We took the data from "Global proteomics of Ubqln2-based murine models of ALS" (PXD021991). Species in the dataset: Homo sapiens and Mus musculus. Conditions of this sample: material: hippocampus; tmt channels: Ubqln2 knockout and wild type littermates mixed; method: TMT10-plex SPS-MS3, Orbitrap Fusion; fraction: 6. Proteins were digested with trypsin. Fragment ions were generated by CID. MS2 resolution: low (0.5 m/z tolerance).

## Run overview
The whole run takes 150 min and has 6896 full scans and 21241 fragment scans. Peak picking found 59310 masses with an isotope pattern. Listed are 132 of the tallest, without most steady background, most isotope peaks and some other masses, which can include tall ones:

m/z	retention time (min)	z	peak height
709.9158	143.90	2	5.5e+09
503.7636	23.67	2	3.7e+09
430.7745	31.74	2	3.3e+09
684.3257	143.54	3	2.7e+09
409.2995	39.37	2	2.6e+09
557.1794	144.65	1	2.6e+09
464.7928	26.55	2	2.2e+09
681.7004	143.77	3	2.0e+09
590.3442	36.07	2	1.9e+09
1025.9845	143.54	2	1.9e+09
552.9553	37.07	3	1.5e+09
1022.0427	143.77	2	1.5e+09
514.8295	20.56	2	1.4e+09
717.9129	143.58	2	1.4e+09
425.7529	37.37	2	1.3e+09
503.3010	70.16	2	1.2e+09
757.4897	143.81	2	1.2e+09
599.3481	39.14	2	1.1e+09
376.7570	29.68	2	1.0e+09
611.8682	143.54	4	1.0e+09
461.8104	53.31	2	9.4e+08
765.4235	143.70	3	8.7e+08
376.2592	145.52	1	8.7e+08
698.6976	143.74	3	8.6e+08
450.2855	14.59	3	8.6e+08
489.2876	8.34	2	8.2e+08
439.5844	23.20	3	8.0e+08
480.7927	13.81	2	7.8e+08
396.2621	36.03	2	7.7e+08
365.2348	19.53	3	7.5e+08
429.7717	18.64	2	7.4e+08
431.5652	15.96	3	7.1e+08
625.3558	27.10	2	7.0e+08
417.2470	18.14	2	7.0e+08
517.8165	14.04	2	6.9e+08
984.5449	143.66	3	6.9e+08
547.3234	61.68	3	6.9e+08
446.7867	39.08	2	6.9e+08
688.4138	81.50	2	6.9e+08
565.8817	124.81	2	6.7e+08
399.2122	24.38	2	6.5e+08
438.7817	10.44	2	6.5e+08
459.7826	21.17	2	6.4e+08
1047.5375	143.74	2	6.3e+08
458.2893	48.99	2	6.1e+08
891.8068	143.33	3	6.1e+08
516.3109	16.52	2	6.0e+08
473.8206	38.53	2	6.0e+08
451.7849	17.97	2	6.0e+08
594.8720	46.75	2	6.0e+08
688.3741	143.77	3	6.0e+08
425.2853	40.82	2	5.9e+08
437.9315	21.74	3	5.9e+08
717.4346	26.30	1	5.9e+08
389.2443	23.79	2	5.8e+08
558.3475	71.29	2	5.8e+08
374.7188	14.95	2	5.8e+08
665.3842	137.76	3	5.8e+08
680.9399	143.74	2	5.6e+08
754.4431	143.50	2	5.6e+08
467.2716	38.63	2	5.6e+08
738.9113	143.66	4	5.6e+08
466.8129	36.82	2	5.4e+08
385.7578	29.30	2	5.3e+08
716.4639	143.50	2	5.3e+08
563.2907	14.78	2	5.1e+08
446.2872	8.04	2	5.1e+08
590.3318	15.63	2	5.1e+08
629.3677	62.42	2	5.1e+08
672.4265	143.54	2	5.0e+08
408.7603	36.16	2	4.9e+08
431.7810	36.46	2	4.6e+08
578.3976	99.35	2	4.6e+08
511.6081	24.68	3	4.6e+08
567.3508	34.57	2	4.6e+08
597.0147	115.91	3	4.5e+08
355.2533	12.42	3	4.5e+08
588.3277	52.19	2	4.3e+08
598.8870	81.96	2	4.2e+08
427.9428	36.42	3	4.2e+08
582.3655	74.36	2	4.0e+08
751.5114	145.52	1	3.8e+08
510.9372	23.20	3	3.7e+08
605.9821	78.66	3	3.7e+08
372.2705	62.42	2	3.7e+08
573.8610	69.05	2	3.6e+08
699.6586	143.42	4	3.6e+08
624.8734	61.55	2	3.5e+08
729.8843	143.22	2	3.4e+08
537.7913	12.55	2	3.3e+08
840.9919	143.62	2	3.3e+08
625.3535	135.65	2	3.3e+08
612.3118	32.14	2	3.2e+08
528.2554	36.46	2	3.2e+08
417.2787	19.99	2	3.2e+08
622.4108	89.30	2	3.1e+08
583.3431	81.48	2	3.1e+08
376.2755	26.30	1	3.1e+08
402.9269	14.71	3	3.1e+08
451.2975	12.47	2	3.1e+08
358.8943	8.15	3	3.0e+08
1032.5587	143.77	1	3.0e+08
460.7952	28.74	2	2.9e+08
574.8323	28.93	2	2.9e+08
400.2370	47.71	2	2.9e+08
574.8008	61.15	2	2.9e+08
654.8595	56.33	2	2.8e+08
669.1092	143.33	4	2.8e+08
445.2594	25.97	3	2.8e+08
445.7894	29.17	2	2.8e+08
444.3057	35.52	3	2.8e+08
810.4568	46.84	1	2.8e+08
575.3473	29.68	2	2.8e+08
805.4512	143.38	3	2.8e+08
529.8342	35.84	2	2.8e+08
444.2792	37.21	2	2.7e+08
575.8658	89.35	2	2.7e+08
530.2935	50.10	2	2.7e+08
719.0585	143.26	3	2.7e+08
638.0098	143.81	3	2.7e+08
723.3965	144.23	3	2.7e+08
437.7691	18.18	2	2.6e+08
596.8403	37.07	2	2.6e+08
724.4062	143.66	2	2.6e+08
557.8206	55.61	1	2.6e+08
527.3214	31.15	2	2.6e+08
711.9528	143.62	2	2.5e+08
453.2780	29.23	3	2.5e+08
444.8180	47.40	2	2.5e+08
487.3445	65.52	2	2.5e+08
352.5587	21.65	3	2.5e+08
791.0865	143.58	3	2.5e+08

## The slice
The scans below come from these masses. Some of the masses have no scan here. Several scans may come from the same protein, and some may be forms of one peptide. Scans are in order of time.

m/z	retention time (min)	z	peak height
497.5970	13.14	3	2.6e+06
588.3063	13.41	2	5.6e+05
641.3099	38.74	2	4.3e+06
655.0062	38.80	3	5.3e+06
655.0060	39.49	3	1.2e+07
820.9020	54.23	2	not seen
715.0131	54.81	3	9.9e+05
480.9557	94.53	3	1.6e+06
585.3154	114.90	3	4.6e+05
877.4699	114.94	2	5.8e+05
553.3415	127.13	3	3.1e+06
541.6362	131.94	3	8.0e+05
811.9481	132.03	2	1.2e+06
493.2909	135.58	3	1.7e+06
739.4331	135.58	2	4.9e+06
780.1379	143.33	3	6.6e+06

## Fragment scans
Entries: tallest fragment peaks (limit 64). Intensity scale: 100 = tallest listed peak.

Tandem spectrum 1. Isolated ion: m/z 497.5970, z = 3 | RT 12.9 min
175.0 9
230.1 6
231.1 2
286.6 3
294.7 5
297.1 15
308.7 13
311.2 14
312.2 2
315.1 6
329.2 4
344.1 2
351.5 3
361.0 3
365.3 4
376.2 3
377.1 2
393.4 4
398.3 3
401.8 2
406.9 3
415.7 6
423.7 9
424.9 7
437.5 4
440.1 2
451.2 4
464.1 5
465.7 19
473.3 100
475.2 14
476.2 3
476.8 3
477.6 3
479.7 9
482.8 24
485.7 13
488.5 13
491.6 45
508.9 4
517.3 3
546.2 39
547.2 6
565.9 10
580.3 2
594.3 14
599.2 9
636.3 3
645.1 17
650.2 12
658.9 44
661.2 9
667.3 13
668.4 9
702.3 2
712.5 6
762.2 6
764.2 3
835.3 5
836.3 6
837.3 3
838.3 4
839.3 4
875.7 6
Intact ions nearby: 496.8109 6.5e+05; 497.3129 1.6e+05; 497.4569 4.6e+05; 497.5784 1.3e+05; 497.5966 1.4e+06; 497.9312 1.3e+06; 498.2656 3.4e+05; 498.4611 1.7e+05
Fragment assignments: 175.0 [y1 +R] | 361.0 [y3 +GE] | 475.2 [y4 +N] | 546.2 [y5 +A] | 661.2 [y6 +D] | 762.2 [y7 +T] | 308.7 [b3 2+ +[TMT6plex]-RTE] | 415.7 [b5 2+ +LT] | 473.3 [b6 2+ +D] | 565.9 [b8 2+ +AN] | 594.3 [b9 2+ +G] | 658.9 [b10 2+ +E] | 344.1 [y3-NH3] | 599.2 [b3-NH3] | 650.2 [b10-NH3 2+ or b10-H2O 2+] | 491.6 [precursor-H2O 3+] | 476.2 [y4 isotope] | 547.2 [y5 isotope]
Proposed peptide: [TMT6plex]-RTELTDANGER
Certainty: near certain, 99%

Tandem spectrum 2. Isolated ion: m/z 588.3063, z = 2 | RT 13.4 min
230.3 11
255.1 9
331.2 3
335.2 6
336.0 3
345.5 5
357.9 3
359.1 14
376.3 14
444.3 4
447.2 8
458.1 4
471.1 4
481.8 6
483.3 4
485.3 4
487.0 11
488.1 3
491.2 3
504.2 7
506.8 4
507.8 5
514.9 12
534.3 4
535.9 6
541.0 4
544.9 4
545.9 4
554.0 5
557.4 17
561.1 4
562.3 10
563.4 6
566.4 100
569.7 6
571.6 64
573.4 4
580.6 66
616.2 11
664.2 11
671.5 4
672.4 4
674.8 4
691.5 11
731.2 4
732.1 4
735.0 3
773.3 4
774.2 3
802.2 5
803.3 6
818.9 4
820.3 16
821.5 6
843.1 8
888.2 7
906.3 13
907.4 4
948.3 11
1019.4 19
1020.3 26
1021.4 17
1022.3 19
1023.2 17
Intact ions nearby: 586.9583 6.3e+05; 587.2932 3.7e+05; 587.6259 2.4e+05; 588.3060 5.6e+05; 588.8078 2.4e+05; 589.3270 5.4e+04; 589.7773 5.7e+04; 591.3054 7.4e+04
Fragment assignments: 504.2 [y4] | 773.3 [b5] | 255.1 [y2-NH3] | 487.0 [b2 or y4-NH3]
Proposed peptide: [TMT6plex]-QEANTMPR
Certainty: very likely, 90%

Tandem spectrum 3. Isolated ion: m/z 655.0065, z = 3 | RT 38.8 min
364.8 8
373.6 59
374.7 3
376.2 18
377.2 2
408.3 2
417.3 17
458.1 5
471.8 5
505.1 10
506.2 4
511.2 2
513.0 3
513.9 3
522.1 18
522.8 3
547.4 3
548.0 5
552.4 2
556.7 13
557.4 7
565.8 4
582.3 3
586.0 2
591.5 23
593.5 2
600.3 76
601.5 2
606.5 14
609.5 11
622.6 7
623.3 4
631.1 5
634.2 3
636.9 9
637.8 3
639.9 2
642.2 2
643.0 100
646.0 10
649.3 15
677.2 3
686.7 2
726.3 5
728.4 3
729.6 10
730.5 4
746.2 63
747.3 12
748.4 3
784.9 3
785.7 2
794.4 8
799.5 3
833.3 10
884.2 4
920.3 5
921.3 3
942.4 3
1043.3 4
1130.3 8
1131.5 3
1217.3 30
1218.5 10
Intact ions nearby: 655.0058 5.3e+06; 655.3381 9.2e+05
Fragment assignments: 376.2 [y1 +K[TMT6plex]] | 505.1 [y2 +E] | 649.3 [y4 +GS] | 746.2 [y5 +P] | 373.6 [y5 2+] | 833.3 [y6 +S] | 417.3 [y6 2+] | 920.3 [y7 +S] | 511.2 [y8 2+ +T] | 458.1 [b2 +[TMT6plex]-EV] | 942.4 [b7] | 471.8 [b7 2+] | 1043.3 [b8 +T] | 522.1 [b8 2+] | 1130.3 [b9 +S] | 565.8 [b9 2+] | 1217.3 [b10 +S] | 609.5 [b10 2+] | 729.6 [b13 2+ +PGS] | 794.4 [b14 2+ +E] | 631.1 [y4-H2O] | 556.7 [b9-H2O 2+] | 600.3 [b10-H2O 2+] | 377.2 [y1 isotope] | 506.2 [y2 isotope] | 747.3 [y5 isotope] | 921.3 [y7 isotope] | 1218.5 [b10 isotope]
Proposed peptide: [TMT6plex]-EVSGPNETSSPGSEK[TMT6plex]
Certainty: near certain, 99%

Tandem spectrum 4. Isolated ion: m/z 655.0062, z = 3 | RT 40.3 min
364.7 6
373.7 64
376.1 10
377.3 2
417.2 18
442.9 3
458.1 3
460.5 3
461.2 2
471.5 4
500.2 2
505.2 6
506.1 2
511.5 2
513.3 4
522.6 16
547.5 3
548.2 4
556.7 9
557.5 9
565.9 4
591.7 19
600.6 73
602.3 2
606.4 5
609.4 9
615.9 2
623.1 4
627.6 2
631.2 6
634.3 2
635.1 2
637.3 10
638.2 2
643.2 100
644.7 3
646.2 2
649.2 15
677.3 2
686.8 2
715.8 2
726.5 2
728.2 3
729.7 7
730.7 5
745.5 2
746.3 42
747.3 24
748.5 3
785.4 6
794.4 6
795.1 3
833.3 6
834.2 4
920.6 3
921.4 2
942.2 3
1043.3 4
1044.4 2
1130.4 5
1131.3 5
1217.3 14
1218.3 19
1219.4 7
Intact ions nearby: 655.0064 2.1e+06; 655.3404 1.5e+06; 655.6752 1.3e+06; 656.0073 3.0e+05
Same precursor as scan 3, but 2 min later. Shared peaks include scan 3's b13 2+, y1, y2, y4, y5, y5 2+, y6 and y6 2+.
Fragment assignments: 376.1 [y1 +K[TMT6plex]] | 505.2 [y2 +E] | 649.2 [y4 +GS] | 746.3 [y5 +P] | 373.7 [y5 2+] | 833.3 [y6 +S] | 417.2 [y6 2+] | 460.5 [y7 2+ +S] | 458.1 [b2 +[TMT6plex]-EV] | 602.3 [b4 +SG] | 942.2 [b7 +PNE] | 1043.3 [b8 +T] | 522.6 [b8 2+] | 1130.4 [b9 +S] | 1217.3 [b10 +S] | 609.4 [b10 2+] | 729.7 [b13 2+ +PGS] | 631.2 [y4-H2O] | 556.7 [b9-H2O 2+] | 600.6 [b10-H2O 2+] | 377.3 [y1 isotope] | 506.1 [y2 isotope] | 747.3 [y5 isotope] | 1044.4 [b8 isotope]
Proposed peptide: [TMT6plex]-EVSGPNETSSPGSEK[TMT6plex]
Certainty: near certain, 99%

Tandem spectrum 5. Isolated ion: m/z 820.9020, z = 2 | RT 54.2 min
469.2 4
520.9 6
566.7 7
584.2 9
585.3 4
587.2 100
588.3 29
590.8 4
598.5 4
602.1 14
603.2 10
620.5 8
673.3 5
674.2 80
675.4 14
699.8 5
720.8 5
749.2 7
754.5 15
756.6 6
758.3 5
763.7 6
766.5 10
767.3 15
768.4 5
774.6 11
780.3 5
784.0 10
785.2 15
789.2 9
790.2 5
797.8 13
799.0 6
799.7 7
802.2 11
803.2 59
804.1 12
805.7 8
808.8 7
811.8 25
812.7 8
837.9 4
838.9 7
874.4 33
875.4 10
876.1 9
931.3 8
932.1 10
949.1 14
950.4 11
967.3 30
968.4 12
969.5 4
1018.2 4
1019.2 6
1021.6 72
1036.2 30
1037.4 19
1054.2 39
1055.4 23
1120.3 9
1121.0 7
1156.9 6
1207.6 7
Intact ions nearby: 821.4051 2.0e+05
Fragment assignments: 587.2 [y4] | 674.2 [y5 +S] | 803.2 [y6 +E] | 874.4 [y7 +A] | 1021.6 [y8 +F] | 1120.3 [y9 +V] | 1207.6 [y10 +S] | 520.9 [b6] | 767.3 [b8 +VF] | 967.3 [b10 +AE] | 1054.2 [b11 +S] | 602.1 [b7-H2O] | 749.2 [b8-H2O] | 949.1 [b10-H2O] | 1036.2 [b11-H2O] | 811.8 [precursor-H2O 2+] | 588.3 [y4 isotope] | 675.4 [y5 isotope] | 768.4 [b8 isotope] | 804.1 [y6 isotope] | 875.4 [y7 isotope] | 968.4 [b10 isotope] | 1037.4 [b11-H2O isotope] | 1055.4 [b11 isotope]
Proposed peptide: DSGSSSVFAESPGGK[TMT6plex]
Certainty: near certain, 99%

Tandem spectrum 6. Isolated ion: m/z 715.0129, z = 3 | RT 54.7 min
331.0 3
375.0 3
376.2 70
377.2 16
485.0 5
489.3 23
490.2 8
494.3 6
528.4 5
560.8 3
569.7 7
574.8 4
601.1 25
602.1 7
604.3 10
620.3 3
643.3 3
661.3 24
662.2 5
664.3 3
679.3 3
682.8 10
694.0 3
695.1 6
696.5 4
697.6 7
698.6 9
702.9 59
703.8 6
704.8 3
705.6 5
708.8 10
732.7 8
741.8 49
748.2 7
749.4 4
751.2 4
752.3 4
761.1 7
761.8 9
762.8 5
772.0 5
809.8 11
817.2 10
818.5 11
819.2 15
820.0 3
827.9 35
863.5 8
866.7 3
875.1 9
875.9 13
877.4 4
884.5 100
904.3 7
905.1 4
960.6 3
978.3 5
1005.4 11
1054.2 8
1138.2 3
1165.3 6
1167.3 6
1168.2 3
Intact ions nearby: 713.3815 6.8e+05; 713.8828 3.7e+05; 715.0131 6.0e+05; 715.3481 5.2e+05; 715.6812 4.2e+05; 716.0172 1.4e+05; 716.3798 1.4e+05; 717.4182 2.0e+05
Fragment assignments: 376.2 [y1 +K[TMT6plex]] | 489.3 [y2 +L] | 604.3 [y3 +D] | 661.3 [y4 +G] | 863.5 [y6 +DS] | 978.3 [y7 +D] | 569.7 [y8 2+ +C[Carbamidomethyl]] | 620.3 [y9 2+ +T] | 772.0 [y12 2+ +TDS] | 601.1 [b4] | 817.2 [b6 +TD] | 904.3 [b7 +S] | 1005.4 [b8 +T] | 698.6 [b11 2+ +C[Carbamidomethyl]DD] | 741.8 [b12 2+ +S] | 827.9 [b14 2+ +GD] | 884.5 [b15 2+ +L] | 643.3 [y4-H2O] | 819.2 [b14-H2O 2+ or b14-NH3 2+] | 708.8 [precursor-H2O 3+] | 377.2 [y1 isotope] | 490.2 [y2 isotope] | 602.1 [b4 isotope] | 662.2 [y4 isotope] | 905.1 [b7 isotope]
Proposed peptide: [TMT6plex]-TNGVTDSTC[Carbamidomethyl]DDSGDLK[TMT6plex]
Certainty: near certain, 99%

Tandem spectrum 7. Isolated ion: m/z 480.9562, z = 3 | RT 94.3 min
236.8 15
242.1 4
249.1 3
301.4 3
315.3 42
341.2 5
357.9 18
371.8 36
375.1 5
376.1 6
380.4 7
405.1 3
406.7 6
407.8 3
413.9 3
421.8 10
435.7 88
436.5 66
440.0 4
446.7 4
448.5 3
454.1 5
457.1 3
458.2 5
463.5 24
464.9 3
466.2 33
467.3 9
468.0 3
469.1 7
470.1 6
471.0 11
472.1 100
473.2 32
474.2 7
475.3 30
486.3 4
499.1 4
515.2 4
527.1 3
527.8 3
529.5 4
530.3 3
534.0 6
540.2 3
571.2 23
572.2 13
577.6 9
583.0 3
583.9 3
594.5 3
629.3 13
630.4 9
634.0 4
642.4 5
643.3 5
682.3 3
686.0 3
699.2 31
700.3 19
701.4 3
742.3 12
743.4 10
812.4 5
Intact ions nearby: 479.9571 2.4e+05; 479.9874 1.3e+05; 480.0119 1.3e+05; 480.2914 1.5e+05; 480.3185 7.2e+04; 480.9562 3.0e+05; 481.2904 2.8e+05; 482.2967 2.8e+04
Fragment assignments: 375.1 [y3 +LSR] | 472.1 [y4 +P] | 571.2 [y5 +V] | 699.2 [y6 +Q] | 812.4 [y7 +L] | 406.7 [y7 2+] | 466.2 [b2 +[TMT6plex]-VH] | 629.3 [b3 +Y] | 315.3 [b3 2+] | 742.3 [b4 +L] | 435.7 [b5 2+ +Q] | 454.1 [y4-H2O] | 371.8 [b4 2+ or y9 3+] | 467.3 [b2 isotope] | 473.2 [y4 isotope]
Proposed peptide: [TMT6plex]-VHYLQVPLSR
Certainty: near certain, 99%

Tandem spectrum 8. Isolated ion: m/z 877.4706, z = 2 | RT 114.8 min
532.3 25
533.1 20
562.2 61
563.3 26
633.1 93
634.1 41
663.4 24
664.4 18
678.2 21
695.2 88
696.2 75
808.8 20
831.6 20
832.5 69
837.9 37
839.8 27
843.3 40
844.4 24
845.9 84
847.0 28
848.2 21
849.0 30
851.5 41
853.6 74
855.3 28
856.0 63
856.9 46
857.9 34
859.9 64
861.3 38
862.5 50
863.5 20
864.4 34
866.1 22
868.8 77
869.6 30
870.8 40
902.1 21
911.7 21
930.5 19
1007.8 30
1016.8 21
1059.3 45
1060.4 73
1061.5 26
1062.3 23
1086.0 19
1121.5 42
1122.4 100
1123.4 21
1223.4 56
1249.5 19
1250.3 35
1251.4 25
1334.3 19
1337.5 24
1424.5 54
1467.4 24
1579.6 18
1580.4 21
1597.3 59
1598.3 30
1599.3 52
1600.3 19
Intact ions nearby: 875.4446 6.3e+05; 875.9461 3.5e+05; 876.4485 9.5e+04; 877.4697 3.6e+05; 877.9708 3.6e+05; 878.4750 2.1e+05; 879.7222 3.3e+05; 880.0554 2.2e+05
Fragment assignments: 532.3 [y4] | 695.2 [y5 +Y] | 1121.5 [y9] | 1249.5 [y11 +GA] | 562.2 [b4] | 633.1 [b5 +A] | 843.3 [b7 +PI] | 930.5 [b8 +S] | 1059.3 [b9 +E] | 1579.6 [b13] | 678.2 [y5-NH3] | 563.3 [b4 isotope] | 634.1 [b5 isotope] | 844.4 [b7 isotope]
Proposed peptide: [TMT6plex]-TSSGAPISEYPFIR
Certainty: near certain, 99%

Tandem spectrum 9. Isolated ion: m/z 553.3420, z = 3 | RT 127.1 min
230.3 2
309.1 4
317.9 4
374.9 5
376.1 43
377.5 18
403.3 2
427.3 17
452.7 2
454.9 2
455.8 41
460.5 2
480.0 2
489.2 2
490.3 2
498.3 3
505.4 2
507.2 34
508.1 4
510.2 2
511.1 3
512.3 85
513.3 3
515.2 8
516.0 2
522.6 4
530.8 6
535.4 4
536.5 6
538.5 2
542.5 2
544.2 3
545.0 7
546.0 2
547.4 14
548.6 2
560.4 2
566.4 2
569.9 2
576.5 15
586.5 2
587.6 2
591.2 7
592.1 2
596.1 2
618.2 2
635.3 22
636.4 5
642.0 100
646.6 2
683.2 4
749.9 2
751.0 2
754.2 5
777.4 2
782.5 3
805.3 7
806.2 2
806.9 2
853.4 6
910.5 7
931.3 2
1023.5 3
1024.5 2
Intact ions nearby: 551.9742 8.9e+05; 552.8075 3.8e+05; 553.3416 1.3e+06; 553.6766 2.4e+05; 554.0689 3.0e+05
Fragment assignments: 376.1 [y1 +K[TMT6plex]] | 507.2 [y2 +M] | 635.3 [y3 +Q] | 805.3 [y5 +GI] | 452.7 [y6 2+ +V] | 683.2 [b5] | 754.2 [b6 +A] | 377.5 [b6 2+] | 853.4 [b7 +V] | 427.3 [b7 2+] | 910.5 [b8 +G] | 455.8 [b8 2+] | 1023.5 [b9 +I] | 512.3 [b9 2+] | 576.5 [b10 2+ +Q] | 642.0 [b11 2+ +M] | 618.2 [y3-NH3] | 515.2 [y8-NH3 2+ or y8-H2O 2+] | 547.4 [precursor-H2O 3+] | 508.1 [y2 isotope] | 636.4 [y3 isotope] | 806.2 [y5 isotope] | 1024.5 [b9 isotope]
Proposed peptide: [TMT6plex]-SPVVAAVGIQMK[TMT6plex]
Certainty: near certain, 99%

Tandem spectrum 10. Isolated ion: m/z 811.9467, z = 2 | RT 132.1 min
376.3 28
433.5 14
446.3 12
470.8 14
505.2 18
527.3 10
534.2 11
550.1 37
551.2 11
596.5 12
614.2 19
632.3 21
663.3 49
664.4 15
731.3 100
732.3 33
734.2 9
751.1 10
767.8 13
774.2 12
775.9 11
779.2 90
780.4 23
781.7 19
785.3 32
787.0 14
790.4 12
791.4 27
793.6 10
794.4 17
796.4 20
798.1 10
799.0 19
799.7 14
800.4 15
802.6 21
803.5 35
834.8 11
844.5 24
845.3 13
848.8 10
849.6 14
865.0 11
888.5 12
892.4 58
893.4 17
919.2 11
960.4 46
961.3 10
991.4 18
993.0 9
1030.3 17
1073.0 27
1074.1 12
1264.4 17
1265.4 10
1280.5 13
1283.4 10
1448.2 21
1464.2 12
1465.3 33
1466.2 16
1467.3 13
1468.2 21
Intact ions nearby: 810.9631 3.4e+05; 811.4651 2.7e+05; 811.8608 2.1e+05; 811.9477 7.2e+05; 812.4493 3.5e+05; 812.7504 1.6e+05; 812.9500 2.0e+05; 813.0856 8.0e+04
Fragment assignments: 376.3 [y1 +K[TMT6plex]] | 505.2 [y2 +E] | 731.3 [y4 +PE] | 844.5 [y5 +L] | 991.4 [y6 +F] | 446.3 [b2 +[TMT6plex]-ES] | 632.3 [b3 +W] | 779.2 [b4 +F] | 892.4 [b5 +L] | 614.2 [b3-H2O] | 732.3 [y4 isotope] | 780.4 [b4 isotope] | 845.3 [y5 isotope] | 893.4 [b5 isotope]
Proposed peptide: [TMT6plex]-ESWFLPEEK[TMT6plex]
Certainty: near certain, 99%

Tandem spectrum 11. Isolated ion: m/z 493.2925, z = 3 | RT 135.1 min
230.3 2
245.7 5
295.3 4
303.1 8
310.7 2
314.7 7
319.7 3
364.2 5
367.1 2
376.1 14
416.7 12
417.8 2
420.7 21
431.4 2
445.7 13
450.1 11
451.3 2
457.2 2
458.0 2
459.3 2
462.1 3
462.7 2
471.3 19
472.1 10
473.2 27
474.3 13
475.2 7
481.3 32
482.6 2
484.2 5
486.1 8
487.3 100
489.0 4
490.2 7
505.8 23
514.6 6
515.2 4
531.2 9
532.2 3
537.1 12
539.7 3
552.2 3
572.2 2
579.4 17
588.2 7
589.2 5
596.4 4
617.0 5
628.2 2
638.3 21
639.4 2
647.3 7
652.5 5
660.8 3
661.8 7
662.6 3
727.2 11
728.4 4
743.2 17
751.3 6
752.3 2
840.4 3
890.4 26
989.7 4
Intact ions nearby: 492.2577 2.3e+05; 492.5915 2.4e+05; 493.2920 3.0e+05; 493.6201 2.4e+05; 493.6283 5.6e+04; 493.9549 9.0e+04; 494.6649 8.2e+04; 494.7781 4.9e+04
Fragment assignments: 450.1 [y4] | 537.1 [y5 +S] | 638.3 [y6 +T] | 319.7 [y6 2+] | 751.3 [y7 +L] | 376.1 [y7 2+] | 531.2 [b3 +[TMT6plex]-TSI] | 727.2 [b5 +PV] | 840.4 [b6 +L] | 420.7 [b6 2+] | 471.3 [b7 2+ +T] | 588.2 [b9 2+ +SF] | 652.5 [b11 2+ +GA] | 416.7 [y8-H2O 2+] | 505.8 [b8-H2O 2+] | 579.4 [b9-H2O 2+] | 487.3 [precursor-H2O 3+] | 532.2 [b3 isotope] | 639.4 [y6 isotope] | 728.4 [b5 isotope] | 752.3 [y7 isotope]
Proposed peptide: [TMT6plex]-TSIPVLTSFGAR
Certainty: near certain, 99%

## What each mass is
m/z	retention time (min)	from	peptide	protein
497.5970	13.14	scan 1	[TMT6plex]-RTELTDANGER	Dip2c
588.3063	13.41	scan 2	[TMT6plex]-QEANTMPR	Gprasp1
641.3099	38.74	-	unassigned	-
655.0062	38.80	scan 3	[TMT6plex]-EVSGPNETSSPGSEK[TMT6plex]	Srcin1
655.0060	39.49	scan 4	[TMT6plex]-EVSGPNETSSPGSEK[TMT6plex]	Srcin1
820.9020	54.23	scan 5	DSGSSSVFAESPGGK[TMT6plex]	Srcin1
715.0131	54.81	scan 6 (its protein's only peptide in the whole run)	[TMT6plex]-TNGVTDSTC[Carbamidomethyl]DDSGDLK[TMT6plex]	Mycbp2 (rests on one peptide)
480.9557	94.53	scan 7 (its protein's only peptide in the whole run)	[TMT6plex]-VHYLQVPLSR	Gpr162 (rests on one peptide)
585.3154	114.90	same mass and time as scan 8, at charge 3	[TMT6plex]-TSSGAPISEYPFIR	Dip2c
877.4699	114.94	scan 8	[TMT6plex]-TSSGAPISEYPFIR	Dip2c
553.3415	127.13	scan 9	[TMT6plex]-SPVVAAVGIQMK[TMT6plex]	Cacna2d3
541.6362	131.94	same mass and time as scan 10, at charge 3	[TMT6plex]-ESWFLPEEK[TMT6plex]	Gprasp1
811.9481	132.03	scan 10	[TMT6plex]-ESWFLPEEK[TMT6plex]	Gprasp1
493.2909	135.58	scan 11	[TMT6plex]-TSIPVLTSFGAR	Srcin1
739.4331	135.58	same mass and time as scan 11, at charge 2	[TMT6plex]-TSIPVLTSFGAR	Srcin1
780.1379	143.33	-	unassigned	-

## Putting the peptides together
- Scans 1 and 8: 2 peptides of Dip2c protein (Dip2c, B2RQ71). These scans cover residues 761-774 and 1423-1433 of its 1556 residues.
- Scans 2 and 10: 2 peptides of G-protein coupled receptor-associated sorting protein 1 (Gprasp1, Q5U4C1). These scans cover residues 229-236 and 352-360 of its 1347 residues.
- Scans 3, 4, 5 and 11: 3 peptides of SRC kinase signaling inhibitor 1 (Srcin1, A0A571BDG0). These scans cover residues 512-526, 1188-1202 and 1208-1219 of its 1225 residues.